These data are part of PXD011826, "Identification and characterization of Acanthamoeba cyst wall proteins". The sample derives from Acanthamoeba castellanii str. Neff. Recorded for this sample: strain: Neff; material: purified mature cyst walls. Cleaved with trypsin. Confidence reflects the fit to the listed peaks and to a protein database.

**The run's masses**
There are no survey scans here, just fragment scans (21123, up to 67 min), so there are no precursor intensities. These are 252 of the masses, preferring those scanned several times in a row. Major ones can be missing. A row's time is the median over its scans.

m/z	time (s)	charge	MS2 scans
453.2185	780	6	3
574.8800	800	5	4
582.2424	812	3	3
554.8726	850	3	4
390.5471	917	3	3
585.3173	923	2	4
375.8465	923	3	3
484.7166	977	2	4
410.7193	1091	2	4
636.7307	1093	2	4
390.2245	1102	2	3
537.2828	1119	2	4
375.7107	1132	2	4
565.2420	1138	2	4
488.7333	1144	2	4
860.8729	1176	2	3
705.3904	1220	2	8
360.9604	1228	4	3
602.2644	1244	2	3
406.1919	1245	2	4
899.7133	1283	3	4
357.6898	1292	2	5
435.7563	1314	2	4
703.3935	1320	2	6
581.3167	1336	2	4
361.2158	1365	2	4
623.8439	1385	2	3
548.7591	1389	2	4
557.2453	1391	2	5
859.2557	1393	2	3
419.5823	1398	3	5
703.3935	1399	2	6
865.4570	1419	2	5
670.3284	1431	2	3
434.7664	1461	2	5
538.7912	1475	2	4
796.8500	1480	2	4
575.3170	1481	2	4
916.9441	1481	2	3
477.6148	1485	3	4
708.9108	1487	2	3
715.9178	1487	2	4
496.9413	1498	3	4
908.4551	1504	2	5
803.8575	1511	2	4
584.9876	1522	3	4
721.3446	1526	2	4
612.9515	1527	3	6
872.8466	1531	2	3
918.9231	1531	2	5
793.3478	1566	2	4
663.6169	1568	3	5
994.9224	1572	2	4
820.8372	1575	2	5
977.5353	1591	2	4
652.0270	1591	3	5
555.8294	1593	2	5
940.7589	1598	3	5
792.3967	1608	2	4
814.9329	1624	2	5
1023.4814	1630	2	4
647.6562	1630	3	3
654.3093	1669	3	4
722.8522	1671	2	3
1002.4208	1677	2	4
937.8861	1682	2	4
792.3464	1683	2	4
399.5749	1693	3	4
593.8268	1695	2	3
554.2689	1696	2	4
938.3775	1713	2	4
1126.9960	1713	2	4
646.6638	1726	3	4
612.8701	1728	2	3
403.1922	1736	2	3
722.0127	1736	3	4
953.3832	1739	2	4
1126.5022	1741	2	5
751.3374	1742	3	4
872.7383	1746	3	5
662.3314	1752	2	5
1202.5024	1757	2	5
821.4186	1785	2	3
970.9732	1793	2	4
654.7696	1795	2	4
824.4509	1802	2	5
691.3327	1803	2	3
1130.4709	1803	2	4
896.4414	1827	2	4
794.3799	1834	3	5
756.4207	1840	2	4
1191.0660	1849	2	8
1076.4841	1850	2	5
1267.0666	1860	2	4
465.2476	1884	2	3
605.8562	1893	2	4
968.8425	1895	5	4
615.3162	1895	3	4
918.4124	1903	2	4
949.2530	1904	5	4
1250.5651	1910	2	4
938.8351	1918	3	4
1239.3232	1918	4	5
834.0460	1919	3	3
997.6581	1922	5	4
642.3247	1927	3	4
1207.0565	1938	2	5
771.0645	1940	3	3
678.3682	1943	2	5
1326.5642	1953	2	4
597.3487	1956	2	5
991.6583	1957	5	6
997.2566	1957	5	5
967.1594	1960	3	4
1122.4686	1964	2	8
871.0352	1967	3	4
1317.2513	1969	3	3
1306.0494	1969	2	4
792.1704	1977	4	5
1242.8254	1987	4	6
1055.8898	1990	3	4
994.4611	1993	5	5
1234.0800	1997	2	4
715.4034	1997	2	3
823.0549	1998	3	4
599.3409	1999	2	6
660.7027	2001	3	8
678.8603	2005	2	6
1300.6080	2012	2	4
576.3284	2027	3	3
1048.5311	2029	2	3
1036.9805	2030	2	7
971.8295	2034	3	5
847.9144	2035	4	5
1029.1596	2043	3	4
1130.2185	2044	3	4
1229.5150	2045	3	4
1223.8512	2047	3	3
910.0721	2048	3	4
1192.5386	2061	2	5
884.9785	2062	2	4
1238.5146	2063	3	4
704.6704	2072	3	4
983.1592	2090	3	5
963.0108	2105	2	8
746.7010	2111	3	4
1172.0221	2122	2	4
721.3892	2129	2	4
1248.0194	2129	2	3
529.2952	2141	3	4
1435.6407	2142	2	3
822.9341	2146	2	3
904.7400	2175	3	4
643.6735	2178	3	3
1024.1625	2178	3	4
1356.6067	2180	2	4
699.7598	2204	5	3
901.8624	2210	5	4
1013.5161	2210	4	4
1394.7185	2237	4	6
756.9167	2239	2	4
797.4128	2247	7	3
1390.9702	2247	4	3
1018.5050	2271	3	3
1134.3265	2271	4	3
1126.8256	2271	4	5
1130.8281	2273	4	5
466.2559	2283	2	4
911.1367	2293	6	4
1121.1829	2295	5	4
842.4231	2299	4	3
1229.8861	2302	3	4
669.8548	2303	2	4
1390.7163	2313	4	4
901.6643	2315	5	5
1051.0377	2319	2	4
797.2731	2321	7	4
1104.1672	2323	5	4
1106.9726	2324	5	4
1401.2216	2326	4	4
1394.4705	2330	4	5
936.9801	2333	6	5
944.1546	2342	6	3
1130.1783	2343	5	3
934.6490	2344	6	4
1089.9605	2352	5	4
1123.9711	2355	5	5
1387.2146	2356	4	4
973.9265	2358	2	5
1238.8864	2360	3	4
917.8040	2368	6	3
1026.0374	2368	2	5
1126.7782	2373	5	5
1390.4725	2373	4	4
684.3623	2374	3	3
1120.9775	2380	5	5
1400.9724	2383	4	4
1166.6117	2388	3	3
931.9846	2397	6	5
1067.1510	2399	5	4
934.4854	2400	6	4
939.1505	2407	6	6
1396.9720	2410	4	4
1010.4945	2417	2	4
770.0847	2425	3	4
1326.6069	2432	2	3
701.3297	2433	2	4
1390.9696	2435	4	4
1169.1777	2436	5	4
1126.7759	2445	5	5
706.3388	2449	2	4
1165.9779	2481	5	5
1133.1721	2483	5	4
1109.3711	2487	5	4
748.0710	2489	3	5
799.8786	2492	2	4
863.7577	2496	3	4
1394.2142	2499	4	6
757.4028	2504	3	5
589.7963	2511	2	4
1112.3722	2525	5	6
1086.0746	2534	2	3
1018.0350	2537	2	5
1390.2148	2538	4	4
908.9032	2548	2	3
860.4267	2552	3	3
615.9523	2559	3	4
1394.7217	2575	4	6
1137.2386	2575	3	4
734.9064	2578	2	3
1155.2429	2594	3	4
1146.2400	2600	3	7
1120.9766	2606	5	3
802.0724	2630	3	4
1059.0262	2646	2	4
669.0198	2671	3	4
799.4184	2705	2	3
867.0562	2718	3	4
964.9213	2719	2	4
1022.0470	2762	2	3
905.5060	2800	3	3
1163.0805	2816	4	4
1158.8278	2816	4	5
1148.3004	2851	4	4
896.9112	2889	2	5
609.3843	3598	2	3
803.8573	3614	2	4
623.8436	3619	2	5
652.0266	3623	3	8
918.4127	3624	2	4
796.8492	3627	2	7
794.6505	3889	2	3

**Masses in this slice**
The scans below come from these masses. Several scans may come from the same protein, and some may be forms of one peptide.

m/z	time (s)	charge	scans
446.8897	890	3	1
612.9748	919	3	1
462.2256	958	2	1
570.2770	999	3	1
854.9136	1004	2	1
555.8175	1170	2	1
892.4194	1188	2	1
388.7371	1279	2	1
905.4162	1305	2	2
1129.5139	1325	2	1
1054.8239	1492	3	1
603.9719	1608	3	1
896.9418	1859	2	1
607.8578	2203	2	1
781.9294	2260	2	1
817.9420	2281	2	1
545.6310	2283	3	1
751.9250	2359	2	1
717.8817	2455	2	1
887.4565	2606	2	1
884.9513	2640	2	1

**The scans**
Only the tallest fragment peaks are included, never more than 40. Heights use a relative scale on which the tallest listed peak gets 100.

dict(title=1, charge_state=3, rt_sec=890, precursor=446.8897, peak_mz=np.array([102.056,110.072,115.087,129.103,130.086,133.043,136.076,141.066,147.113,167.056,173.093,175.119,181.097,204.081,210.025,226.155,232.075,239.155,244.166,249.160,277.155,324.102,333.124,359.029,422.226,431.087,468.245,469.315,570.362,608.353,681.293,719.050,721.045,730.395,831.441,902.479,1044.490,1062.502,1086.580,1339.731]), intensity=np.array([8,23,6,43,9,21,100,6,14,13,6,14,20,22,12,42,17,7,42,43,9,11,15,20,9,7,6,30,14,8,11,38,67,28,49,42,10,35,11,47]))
Explained peaks: 129.103 -> y1-H2O+; 130.086 -> y1-NH3+; 133.043 -> C(cam) immonium; 136.076 -> Y immonium; 147.113 -> y1+; 173.093 -> internal AT; 204.081 -> internal C(cam)A-CO; 226.155 -> y2-H2O+; 232.075 -> internal C(cam)A; 244.166 -> y2+; 249.160 -> a2+; 277.155 -> b2+; 324.102 -> internal YC(cam); 333.124 -> internal C(cam)AT; 469.315 -> y4+; 570.362 -> y5+; 730.395 -> y6+; 831.441 -> y7+; 902.479 -> y8+; 1044.490 -> y9-H2O+; 1062.502 -> y9+
Possible peptides: {"IYC(cam)ATC(cam)TPKPK": "99%"}

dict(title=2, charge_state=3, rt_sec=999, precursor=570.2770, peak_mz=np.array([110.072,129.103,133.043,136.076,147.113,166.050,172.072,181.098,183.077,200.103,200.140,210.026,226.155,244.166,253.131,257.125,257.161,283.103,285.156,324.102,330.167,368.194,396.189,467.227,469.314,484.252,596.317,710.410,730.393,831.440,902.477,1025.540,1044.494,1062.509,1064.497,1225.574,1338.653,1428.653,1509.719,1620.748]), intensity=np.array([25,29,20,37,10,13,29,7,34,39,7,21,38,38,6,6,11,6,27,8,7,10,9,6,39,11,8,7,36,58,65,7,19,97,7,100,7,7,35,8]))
Relative to scan 1, the neutral mass is about 370.16 Da heavier. The peaks in common include that scan's y1+, y2+, y4+, y6+, y7+, y8+ and y9+.
Explained peaks: 129.103 -> y1-H2O+; 133.043 -> C(cam) immonium; 136.076 -> Y immonium; 147.113 -> y1+; 172.072 -> internal GN; 183.077 -> b2-NH3+; 200.103 -> b2+; 226.155 -> y2-H2O+; 244.166 -> y2+; 257.125 -> b3+; 285.156 -> internal GNI; 324.102 -> internal YC(cam); 467.227 -> b5-NH3+; 469.314 -> y4+; 484.252 -> b5+; 730.393 -> y6+; 831.440 -> y7+; 902.477 -> y8+; 1044.494 -> y9-H2O+; 1062.509 -> y9+; 1225.574 -> y10+; 1338.653 -> y11+; 1509.719 -> y13+; 1620.748 -> y14-NH3+
Possible peptides: {"AQGNIYC(cam)ATC(cam)TPKPK": "99%"}

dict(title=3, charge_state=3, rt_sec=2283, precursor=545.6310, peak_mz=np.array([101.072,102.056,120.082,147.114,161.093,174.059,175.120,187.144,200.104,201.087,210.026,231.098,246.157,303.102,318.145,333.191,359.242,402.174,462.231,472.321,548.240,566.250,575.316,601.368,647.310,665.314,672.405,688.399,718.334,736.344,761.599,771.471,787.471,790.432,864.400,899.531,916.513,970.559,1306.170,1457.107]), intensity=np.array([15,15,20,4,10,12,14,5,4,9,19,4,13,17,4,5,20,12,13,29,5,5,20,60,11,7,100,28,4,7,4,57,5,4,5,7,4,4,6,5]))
Explained peaks: 101.072 -> Q immonium; 102.056 -> E immonium; 120.082 -> F immonium; 161.093 -> a2+; 175.120 -> y1+; 200.104 -> internal AQ; 201.087 -> internal AE; 231.098 -> internal TE; 246.157 -> y2+; 318.145 -> b3-H2O+; 359.242 -> y3+; 472.321 -> y4+; 548.240 -> b5-H2O+; 566.250 -> b5+; 601.368 -> y5+; 647.310 -> b6-H2O+; 665.314 -> b6+; 672.405 -> y6+; 718.334 -> b7-H2O+; 736.344 -> b7+; 771.471 -> y7+; 864.400 -> b8+; 899.531 -> y8+; 970.559 -> y9+
Possible peptides: {"TSFTEVAQVAELIAR": "99%"}

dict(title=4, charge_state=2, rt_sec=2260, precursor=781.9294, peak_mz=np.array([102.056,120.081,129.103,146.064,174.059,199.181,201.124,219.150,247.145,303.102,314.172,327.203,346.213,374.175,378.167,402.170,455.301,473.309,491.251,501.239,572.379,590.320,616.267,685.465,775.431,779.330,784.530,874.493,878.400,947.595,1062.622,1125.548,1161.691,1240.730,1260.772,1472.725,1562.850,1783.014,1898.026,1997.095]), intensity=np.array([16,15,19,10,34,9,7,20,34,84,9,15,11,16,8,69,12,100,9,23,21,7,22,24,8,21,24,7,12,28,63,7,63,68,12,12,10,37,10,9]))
Explained peaks: 102.056 -> E immonium; 129.103 -> y1-H2O+; 146.064 -> a1+; 174.059 -> b1+; 303.102 -> b2+; 314.172 -> internal VVD; 327.203 -> internal PTK; 374.175 -> a3+; 378.167 -> internal VDY; 402.170 -> b3+; 455.301 -> y4-H2O+; 473.309 -> y4+; 491.251 -> internal DYVL; 501.239 -> b4+; 572.379 -> y5+; 616.267 -> b5+; 685.465 -> y6+; 779.330 -> b6+; 784.530 -> y7+; 878.400 -> b7+; 947.595 -> y8+; 1062.622 -> y9+; 1161.691 -> y10+; 1562.850 -> p+
Possible peptides: {"(ac)-MEVVDYVLVPTKK": "99%"}
Another precursor seems to contribute: VFVVDPVSMKPLGVVSLTDIAR [z=3] - 247.145 -> b2+; 346.213 -> b3+; 775.431 -> y7+; 1240.730 -> y12+; 1783.014 -> y17+

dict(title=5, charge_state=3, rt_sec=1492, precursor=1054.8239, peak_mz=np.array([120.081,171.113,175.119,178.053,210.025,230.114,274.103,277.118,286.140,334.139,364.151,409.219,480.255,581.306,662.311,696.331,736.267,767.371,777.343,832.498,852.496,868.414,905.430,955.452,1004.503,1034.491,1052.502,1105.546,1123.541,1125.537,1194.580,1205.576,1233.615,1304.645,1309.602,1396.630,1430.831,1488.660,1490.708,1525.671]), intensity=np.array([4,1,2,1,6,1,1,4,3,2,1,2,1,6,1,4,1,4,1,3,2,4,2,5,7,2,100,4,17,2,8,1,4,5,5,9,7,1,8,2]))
Explained peaks: 120.081 -> F immonium; 171.113 -> b2+; 175.119 -> y1+; 230.114 -> internal TQ; 274.103 -> internal SDA; 277.118 -> internal EF; 286.140 -> b3+; 334.139 -> internal ADF; 364.151 -> internal DFT; 409.219 -> y3+; 480.255 -> y4+; 581.306 -> y5+; 662.311 -> b6+; 696.331 -> y6+; 767.371 -> y7+; 777.343 -> b7+; 868.414 -> y8+; 905.430 -> b8+; 955.452 -> y9+; 1004.503 -> b9+; 1034.491 -> y10-H2O+; 1052.502 -> y10+; 1105.546 -> b10+; 1123.541 -> y11+; 1194.580 -> y12+; 1233.615 -> b11+; 1304.645 -> b12+; 1309.602 -> y13+; 1396.630 -> y14+; 1490.708 -> b14+; 1525.671 -> y15+
Possible peptides: {"VADFTQDKVTQAGEFESDAAPSTADTAAYR": "99%"}

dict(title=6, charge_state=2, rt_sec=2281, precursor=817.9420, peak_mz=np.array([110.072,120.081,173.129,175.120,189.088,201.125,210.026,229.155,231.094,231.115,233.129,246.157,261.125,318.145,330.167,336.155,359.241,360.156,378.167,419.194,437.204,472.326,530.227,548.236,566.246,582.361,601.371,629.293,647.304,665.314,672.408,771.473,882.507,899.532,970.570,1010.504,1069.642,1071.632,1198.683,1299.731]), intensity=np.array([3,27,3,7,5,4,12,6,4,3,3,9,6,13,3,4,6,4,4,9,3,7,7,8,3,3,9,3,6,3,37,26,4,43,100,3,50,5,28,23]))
Same neutral mass as scan 3, in a different charge state and at about the same time. Recurring here: that scan's y2+, y3+, y4+, y5+, y6+, y7+, y8+ and y9+.
Explained peaks: 120.081 -> F immonium; 175.120 -> y1+; 189.088 -> b2+; 246.157 -> y2+; 318.145 -> b3-H2O+; 330.167 -> internal TEV; 336.155 -> b3+; 359.241 -> y3+; 360.156 -> internal FTE-H2O; 378.167 -> internal FTE; 419.194 -> b4-H2O+; 437.204 -> b4+; 472.326 -> y4+; 548.236 -> b5-H2O+; 566.246 -> b5+; 601.371 -> y5+; 647.304 -> b6-H2O+; 665.314 -> b6+; 672.408 -> y6+; 771.473 -> y7+; 882.507 -> y8-NH3+; 899.532 -> y8+; 970.570 -> y9+; 1069.642 -> y10+; 1198.683 -> y11+; 1299.731 -> y12+
Possible peptides: {"TSFTEVAQVAELIAR": "99%"}

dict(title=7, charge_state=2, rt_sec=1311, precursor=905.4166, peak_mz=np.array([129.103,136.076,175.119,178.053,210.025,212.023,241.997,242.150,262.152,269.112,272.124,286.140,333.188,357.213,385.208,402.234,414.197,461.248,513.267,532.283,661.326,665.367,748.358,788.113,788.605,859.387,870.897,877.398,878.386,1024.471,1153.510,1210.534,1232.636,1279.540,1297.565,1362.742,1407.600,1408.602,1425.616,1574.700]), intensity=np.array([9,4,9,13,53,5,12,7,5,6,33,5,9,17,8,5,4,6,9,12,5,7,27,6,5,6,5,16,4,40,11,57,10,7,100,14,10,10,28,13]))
Explained peaks: 129.103 -> a2+; 175.119 -> y1+; 242.150 -> internal LQ; 262.152 -> y2+; 272.124 -> b3+; 286.140 -> internal GDL; 333.188 -> y3+; 357.213 -> a4+; 385.208 -> b4+; 414.197 -> internal GDLQ; 461.248 -> y4+; 513.267 -> b5+; 532.283 -> y5+; 661.326 -> y6+; 748.358 -> y7+; 859.387 -> y8-H2O+; 877.398 -> y8+; 1024.471 -> y9+; 1153.510 -> y10+; 1210.534 -> y11+; 1297.565 -> y12+; 1407.600 -> y13-H2O+; 1408.602 -> y13-NH3+; 1425.616 -> y13+
Possible peptides: {"VGDLQSGEFESEAQASR": "99%"}

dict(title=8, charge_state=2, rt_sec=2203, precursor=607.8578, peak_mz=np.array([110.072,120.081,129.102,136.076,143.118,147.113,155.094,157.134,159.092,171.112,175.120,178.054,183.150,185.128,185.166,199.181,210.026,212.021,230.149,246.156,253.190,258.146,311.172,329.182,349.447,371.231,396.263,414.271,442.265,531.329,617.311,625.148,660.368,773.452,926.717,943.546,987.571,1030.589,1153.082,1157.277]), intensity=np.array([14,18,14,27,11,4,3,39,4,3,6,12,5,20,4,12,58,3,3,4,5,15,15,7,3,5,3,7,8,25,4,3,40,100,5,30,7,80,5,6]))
Explained peaks: no ion series assigned
Possible peptides: none found

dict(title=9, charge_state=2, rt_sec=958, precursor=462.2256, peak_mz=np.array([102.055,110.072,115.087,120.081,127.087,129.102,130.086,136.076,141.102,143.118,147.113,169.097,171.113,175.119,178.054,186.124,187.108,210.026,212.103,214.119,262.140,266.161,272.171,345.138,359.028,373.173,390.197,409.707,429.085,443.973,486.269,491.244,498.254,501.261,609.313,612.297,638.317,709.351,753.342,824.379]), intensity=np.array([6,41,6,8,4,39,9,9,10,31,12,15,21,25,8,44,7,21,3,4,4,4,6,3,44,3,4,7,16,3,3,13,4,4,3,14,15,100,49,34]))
Explained peaks: 120.081 -> F immonium; 129.102 -> y1-H2O+; 130.086 -> y1-NH3+; 143.118 -> a2+; 147.113 -> y1+; 171.113 -> b2+; 262.140 -> y2+; 345.138 -> internal TQD; 373.173 -> y3-NH3+; 390.197 -> y3+; 491.244 -> y4+; 638.317 -> y5+; 753.342 -> y6+; 824.379 -> y7+
Possible peptides: {"VADFTQDK": "99%"}

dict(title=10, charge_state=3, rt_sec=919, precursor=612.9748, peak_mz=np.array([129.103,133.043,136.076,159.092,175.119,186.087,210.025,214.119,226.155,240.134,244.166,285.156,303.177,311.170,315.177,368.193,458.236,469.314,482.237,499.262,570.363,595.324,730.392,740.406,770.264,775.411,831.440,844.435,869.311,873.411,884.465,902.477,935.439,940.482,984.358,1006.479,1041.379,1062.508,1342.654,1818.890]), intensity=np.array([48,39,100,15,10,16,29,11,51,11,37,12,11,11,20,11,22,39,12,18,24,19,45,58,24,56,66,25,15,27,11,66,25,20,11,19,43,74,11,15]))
Compared with scan 2, the neutral mass is about 128.09 Da heavier. Recurring here: scan 2's y2+, y4+, y6+, y7+, y8+ and y9+.
Explained peaks: 129.103 -> y1-H2O+; 133.043 -> C(cam) immonium; 136.076 -> Y immonium; 186.087 -> internal QG; 226.155 -> y2-H2O+; 244.166 -> y2+; 285.156 -> internal GNI; 311.170 -> b3-NH3+; 368.193 -> b4-NH3+; 469.314 -> y4+; 482.237 -> b5-NH3+; 499.262 -> b5+; 570.363 -> y5+; 595.324 -> b6-NH3+; 730.392 -> y6+; 775.411 -> b7+; 831.440 -> y7+; 884.465 -> y8-H2O+; 902.477 -> y8+; 935.439 -> b8+; 1006.479 -> b9+; 1062.508 -> y9+
Possible peptides: {"KAQGNIYC(cam)ATC(cam)TPKPK": "99%"}

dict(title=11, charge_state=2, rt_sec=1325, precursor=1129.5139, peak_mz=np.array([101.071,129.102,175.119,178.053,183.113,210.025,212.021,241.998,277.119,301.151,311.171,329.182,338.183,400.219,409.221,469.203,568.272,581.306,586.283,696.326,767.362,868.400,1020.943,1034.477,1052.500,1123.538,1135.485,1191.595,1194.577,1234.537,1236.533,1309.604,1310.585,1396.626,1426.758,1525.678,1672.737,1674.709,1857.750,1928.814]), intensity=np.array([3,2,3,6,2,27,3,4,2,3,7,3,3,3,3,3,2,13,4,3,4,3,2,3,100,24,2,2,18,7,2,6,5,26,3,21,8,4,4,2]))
Relative to scan 5, the neutral mass is about 904.44 Da lighter. Recurring here: that scan's y6+, y7+, y10+, y11+, y12+, y13+, y14+ and y15+. Moved by the same mass: that scan's b11+ to 329.182 (b3+ here), b12+ to 400.219 (b4+ here), b14+ to 586.283 (b6+ here).
Explained peaks: 101.071 -> Q immonium; 175.119 -> y1+; 183.113 -> b2-H2O+; 277.119 -> internal EF; 301.151 -> internal TQA; 311.171 -> b3-H2O+; 329.182 -> b3+; 338.183 -> y2+; 400.219 -> b4+; 409.221 -> y3+; 568.272 -> b6-H2O+; 581.306 -> y5+; 586.283 -> b6+; 696.326 -> y6+; 767.362 -> y7+; 1020.943 -> y20-NH3++; 1052.500 -> y10+; 1123.538 -> y11+; 1135.485 -> b11+; 1194.577 -> y12+; 1309.604 -> y13+; 1396.626 -> y14+; 1525.678 -> y15+; 1672.737 -> y16+
Possible peptides: {"VTQAGEFESDAAPSTADTAAYR": "99%"}

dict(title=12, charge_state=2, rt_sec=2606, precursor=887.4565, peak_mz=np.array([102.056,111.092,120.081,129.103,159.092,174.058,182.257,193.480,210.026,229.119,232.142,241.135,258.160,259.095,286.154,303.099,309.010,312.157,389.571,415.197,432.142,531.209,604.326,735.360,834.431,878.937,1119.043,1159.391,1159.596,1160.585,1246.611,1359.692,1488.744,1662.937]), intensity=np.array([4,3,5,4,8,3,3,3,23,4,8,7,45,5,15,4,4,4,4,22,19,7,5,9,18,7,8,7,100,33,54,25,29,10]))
Explained peaks: 102.056 -> E immonium; 159.092 -> W immonium; 229.119 -> internal VE; 232.142 -> y2+; 258.160 -> a2+; 286.154 -> b2+; 415.197 -> b3+; 604.326 -> y5+; 735.360 -> y6+; 834.431 -> y7+; 878.937 -> p-NH3++; 1159.596 -> y10+; 1246.611 -> y11+; 1359.692 -> y12+; 1488.744 -> y13+
Possible peptides: {"WVELSPLDVMQMIGR": "99%"}

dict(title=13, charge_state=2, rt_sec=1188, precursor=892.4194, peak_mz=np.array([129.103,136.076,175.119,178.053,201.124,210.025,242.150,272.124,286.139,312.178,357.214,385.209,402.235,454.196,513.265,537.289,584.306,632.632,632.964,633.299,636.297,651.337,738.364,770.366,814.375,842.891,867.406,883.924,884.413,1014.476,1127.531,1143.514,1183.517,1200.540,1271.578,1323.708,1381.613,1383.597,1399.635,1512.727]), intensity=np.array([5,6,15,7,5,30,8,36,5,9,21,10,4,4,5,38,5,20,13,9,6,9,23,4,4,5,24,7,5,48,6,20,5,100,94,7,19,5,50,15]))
Explained peaks: 129.103 -> a2+; 175.119 -> y1+; 242.150 -> internal IQ; 272.124 -> b3+; 286.139 -> internal GDI; 312.178 -> y2+; 357.214 -> a4+; 385.209 -> b4+; 513.265 -> b5+; 537.289 -> y4+; 584.306 -> b6+; 636.297 -> y11++; 651.337 -> y5+; 738.364 -> y6+; 770.366 -> b8+; 814.375 -> y14++; 842.891 -> y15++; 867.406 -> y7+; 1014.476 -> y8+; 1143.514 -> y9+; 1183.517 -> y10-NH3+; 1200.540 -> y10+; 1271.578 -> y11+; 1381.613 -> y12-H2O+; 1399.635 -> y12+; 1512.727 -> y13+
Possible peptides: {"VGDIQAGEFESNPQHR": "99%"}

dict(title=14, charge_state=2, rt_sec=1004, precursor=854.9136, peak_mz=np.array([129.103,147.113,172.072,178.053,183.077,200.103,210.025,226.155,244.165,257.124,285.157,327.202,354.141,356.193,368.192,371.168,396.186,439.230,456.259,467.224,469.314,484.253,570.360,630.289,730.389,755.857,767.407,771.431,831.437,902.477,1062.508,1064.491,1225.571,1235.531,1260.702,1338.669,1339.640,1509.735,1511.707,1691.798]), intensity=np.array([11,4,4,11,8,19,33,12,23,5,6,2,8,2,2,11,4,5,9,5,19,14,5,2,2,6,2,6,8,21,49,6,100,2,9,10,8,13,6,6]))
The same neutral mass as scan 2, in a different charge state and at about the same time. Shared peaks include that scan's y2+, y4+, y6+, y7+, y8+, y9+, y10+ and y13+.
Explained peaks: 129.103 -> y1-H2O+; 147.113 -> y1+; 172.072 -> internal GN; 183.077 -> b2-NH3+; 200.103 -> b2+; 226.155 -> y2-H2O+; 244.165 -> y2+; 257.124 -> b3+; 285.157 -> internal GNI; 327.202 -> internal TPK; 354.141 -> b4-NH3+; 371.168 -> b4+; 456.259 -> a5+; 467.224 -> b5-NH3+; 469.314 -> y4+; 484.253 -> b5+; 570.360 -> y5+; 630.289 -> b6-NH3+; 730.389 -> y6+; 831.437 -> y7+; 902.477 -> y8+; 1062.508 -> y9+; 1225.571 -> y10+; 1509.735 -> y13+
Possible peptides: {"AQGNIYC(cam)ATC(cam)TPKPK": "99%"}

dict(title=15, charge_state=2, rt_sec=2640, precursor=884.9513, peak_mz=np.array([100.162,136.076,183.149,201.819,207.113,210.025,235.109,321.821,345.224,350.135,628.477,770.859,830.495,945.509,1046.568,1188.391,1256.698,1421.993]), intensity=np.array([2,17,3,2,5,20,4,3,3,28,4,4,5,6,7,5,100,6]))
Explained peaks: 136.076 -> Y immonium; 207.113 -> a2+; 235.109 -> b2+; 345.224 -> y3+; 350.135 -> b3+; 830.495 -> y7+; 945.509 -> y8+; 1046.568 -> y9+; 1256.698 -> y11+
Possible peptides: {"YADYPITDLLQMIGR": "99%"}

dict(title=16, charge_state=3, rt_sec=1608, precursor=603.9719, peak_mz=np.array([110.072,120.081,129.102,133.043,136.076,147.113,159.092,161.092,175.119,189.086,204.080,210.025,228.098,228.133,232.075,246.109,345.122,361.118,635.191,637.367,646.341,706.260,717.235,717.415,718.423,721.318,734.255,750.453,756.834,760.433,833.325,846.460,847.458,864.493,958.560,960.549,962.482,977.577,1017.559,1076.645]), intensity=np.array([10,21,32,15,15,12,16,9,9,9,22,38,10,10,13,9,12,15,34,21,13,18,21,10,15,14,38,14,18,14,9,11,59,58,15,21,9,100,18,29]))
Explained peaks: 120.081 -> F immonium; 129.102 -> y1-H2O+; 133.043 -> a1+; 147.113 -> y1+; 204.080 -> a2+; 228.133 -> internal LN; 232.075 -> b2+; 361.118 -> b3+; 635.191 -> b5+; 637.367 -> y5+; 706.260 -> a6+; 717.235 -> b6-NH3+; 734.255 -> b6+; 750.453 -> y6+; 833.325 -> b7+; 864.493 -> y7+; 960.549 -> y8-NH3+; 977.577 -> y8+; 1076.645 -> y9+
Possible peptides: {"C(cam)AEC(cam)NVVLNLNTFKK": "99%"}

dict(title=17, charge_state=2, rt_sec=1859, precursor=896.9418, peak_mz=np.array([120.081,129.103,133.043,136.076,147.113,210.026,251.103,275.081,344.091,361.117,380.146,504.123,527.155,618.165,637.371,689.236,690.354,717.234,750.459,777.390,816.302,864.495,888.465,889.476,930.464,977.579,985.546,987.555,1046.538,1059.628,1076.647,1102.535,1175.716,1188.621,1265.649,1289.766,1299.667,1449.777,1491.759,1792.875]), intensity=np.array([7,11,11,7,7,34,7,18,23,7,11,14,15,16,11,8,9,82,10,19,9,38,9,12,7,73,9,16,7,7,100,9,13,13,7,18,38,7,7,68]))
Against scan 16, this peptide measures about 17.02 Da lighter. Recurring here: scan 16's y1+, y5+, y6+, y7+, y8+ and y9+. Moved by the same mass: scan 16's b3+ to 344.091, b5+ to 618.165, b6+ to 717.234, b7+ to 816.302.
Explained peaks: 120.081 -> F immonium; 129.103 -> y1-H2O+; 133.043 -> C(cam) immonium; 147.113 -> y1+; 275.081 -> internal C(cam)N; 344.091 -> b3+; 361.117 -> internal AEC(cam); 504.123 -> b4+; 618.165 -> b5+; 637.371 -> y5+; 689.236 -> a6+; 717.234 -> b6+; 750.459 -> y6+; 816.302 -> b7+; 864.495 -> y7+; 977.579 -> y8+; 1059.628 -> y9-NH3+; 1076.647 -> y9+; 1175.716 -> y10+; 1289.766 -> y11+; 1449.777 -> y12+; 1792.875 -> p+
Possible peptides: {"C(pyrocam)AEC(cam)NVVLNLNTFKK": "70%"}

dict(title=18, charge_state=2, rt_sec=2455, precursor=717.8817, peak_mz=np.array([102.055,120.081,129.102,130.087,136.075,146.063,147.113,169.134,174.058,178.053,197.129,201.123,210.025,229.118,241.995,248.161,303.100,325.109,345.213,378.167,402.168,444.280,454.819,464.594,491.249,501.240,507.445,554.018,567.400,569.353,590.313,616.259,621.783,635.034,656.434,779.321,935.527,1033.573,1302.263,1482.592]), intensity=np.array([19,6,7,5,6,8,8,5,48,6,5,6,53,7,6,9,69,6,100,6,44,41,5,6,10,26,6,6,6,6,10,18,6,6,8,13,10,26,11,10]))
Compared with scan 4, the neutral mass is about 128.10 Da lighter. Recurring here: that scan's b1+, b2+, b3+, b4+, b5+ and b6+. Moved by the same mass: that scan's y4+ to 345.213 (y3+ here), y5+ to 444.280 (y4+ here), y7+ to 656.434 (y6+ here).
Explained peaks: 102.055 -> E immonium; 129.102 -> y1-H2O+; 130.087 -> y1-NH3+; 136.075 -> Y immonium; 146.063 -> a1+; 147.113 -> y1+; 169.134 -> internal VP-CO; 174.058 -> b1+; 197.129 -> internal VP; 201.123 -> internal EV-CO; 229.118 -> internal EV; 248.161 -> y2+; 303.100 -> b2+; 345.213 -> y3+; 378.167 -> internal VDY; 402.168 -> b3+; 444.280 -> y4+; 491.249 -> internal DYVL; 501.240 -> b4+; 616.259 -> b5+; 656.434 -> y6+; 779.321 -> b6+
Possible peptides: {"(ac)-MEVVDYVLVPTK": "99%"}

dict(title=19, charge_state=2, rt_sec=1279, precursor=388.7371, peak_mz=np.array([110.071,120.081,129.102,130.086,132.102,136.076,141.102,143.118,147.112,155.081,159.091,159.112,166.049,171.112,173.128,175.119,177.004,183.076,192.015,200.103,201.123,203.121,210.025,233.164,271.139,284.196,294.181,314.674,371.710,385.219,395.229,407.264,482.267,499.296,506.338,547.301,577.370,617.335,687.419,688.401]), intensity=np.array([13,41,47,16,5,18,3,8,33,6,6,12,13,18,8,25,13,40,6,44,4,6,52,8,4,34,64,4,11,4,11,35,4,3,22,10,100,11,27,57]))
Explained peaks: 120.081 -> F immonium; 129.102 -> y1-H2O+; 130.086 -> y1-NH3+; 143.118 -> internal AV-CO; 147.112 -> y1+; 171.112 -> internal AV; 183.076 -> b2-NH3+; 200.103 -> b2+; 271.139 -> b3+; 284.196 -> internal AVL; 294.181 -> y2+; 407.264 -> y3+; 506.338 -> y4+; 577.370 -> y5+; 688.401 -> y6-NH3+
Possible peptides: {"AQAVLFK": "99%"}

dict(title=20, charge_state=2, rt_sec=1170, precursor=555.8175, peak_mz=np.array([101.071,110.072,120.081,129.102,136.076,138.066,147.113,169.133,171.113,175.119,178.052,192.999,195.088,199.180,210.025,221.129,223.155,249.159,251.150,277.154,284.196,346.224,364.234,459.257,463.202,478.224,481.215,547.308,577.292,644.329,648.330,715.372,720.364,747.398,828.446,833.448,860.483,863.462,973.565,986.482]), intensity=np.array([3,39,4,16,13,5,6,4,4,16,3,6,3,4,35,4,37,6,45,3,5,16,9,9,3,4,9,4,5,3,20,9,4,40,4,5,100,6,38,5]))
Explained peaks: 110.072 -> H immonium; 171.113 -> internal VA; 175.119 -> y1+; 223.155 -> a2+; 251.150 -> b2+; 284.196 -> internal IVA; 346.224 -> b3-H2O+; 364.234 -> b3+; 478.224 -> y4+; 547.308 -> p-NH3++; 577.292 -> y5+; 648.330 -> y6+; 747.398 -> y7+; 860.483 -> y8+; 973.565 -> y9+
Possible peptides: {"HLIVAVTSDR": "99%"}

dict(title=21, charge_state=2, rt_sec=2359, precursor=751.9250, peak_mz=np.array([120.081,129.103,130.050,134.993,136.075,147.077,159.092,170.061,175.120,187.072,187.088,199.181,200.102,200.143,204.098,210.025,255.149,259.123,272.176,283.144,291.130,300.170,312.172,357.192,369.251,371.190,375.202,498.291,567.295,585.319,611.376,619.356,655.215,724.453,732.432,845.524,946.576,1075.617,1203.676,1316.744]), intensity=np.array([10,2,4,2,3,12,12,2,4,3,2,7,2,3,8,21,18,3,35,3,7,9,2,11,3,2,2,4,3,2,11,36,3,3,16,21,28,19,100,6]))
Explained peaks: 120.081 -> F immonium; 159.092 -> W immonium; 175.120 -> y1+; 272.176 -> a2+; 300.170 -> b2+; 357.192 -> b3+; 371.190 -> internal LGAE; 619.356 -> y5+; 732.432 -> y6+; 845.524 -> y7+; 946.576 -> y8+; 1075.617 -> y9+; 1203.676 -> y11+; 1316.744 -> y12+
Possible peptides: {"WLGAETLLPISFR": "99%"}

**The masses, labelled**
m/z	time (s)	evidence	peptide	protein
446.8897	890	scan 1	IYC(cam)ATC(cam)TPKPK	LIM domain containing protein (L8GNN8)
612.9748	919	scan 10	KAQGNIYC(cam)ATC(cam)TPKPK	LIM domain containing protein (L8GNN8)
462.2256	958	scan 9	VADFTQDK	LIM domain containing protein (L8GNN8)
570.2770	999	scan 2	AQGNIYC(cam)ATC(cam)TPKPK	LIM domain containing protein (L8GNN8)
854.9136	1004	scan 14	AQGNIYC(cam)ATC(cam)TPKPK	LIM domain containing protein (L8GNN8)
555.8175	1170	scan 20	HLIVAVTSDR	F-ATPase gamma subunit (L8GG83)
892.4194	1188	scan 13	VGDIQAGEFESNPQHR	LIM domain containing protein (L8GNN8)
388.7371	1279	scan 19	AQAVLFK	F-ATPase gamma subunit (L8GG83)
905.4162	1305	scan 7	VGDLQSGEFESEAQASR	LIM domain containing protein (L8GNN8)
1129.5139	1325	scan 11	VTQAGEFESDAAPSTADTAAYR	LIM domain containing protein (L8GNN8)
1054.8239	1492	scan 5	VADFTQDKVTQAGEFESDAAPSTADTAAYR	LIM domain containing protein (L8GNN8)
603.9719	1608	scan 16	C(cam)AEC(cam)NVVLNLNTFKK	LIM domain containing protein (L8GNN8)
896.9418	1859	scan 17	C(pyrocam)AEC(cam)NVVLNLNTFKK (uncertain)	LIM domain containing protein (L8GNN8), if the peptide is right
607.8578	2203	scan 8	unlabelled	-
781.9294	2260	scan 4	(ac)-MEVVDYVLVPTKK	Protein translocase SEC61 complex gamma subunit, archaeal and eukaryotic, putative (L8GUK8)
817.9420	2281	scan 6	TSFTEVAQVAELIAR	F-ATPase gamma subunit (L8GG83)
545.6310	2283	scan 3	TSFTEVAQVAELIAR	F-ATPase gamma subunit (L8GG83)
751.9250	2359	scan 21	WLGAETLLPISFR	RNA helicase (L8GWB5)
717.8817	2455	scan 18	(ac)-MEVVDYVLVPTK	Protein translocase SEC61 complex gamma subunit, archaeal and eukaryotic, putative (L8GUK8)
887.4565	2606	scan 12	WVELSPLDVMQMIGR	RNA helicase (L8GWB5)
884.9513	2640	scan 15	YADYPITDLLQMIGR	RNA helicase (L8GWB5)

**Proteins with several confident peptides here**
- Scans 1, 2, 5, 7, 9, 10, 11, 13, 14 and 16: 9 peptides of LIM domain containing protein (ACA1_125280, L8GNN8). These scans cover residues 33-62, 99-128, 132-148 and 159-174 of its 177 residues. Scan 17 may belong here too.
- Scans 3, 6, 19 and 20: 3 peptides of F-ATPase gamma subunit (ACA1_314000, L8GG83). These scans cover residues 73-79, 114-123 and 182-196 of its 300 residues.
- Scans 4 and 18: 2 peptides of Protein translocase SEC61 complex gamma subunit, archaeal and eukaryotic, putative (ACA1_089230, L8GUK8). These scans cover residues 1-13 of its 68 residues.
- Scans 12, 15 and 21: 3 peptides of RNA helicase (ACA1_060220, L8GWB5). These scans cover residues 869-883, 1303-1315 and 1749-1763 of its 2227 residues.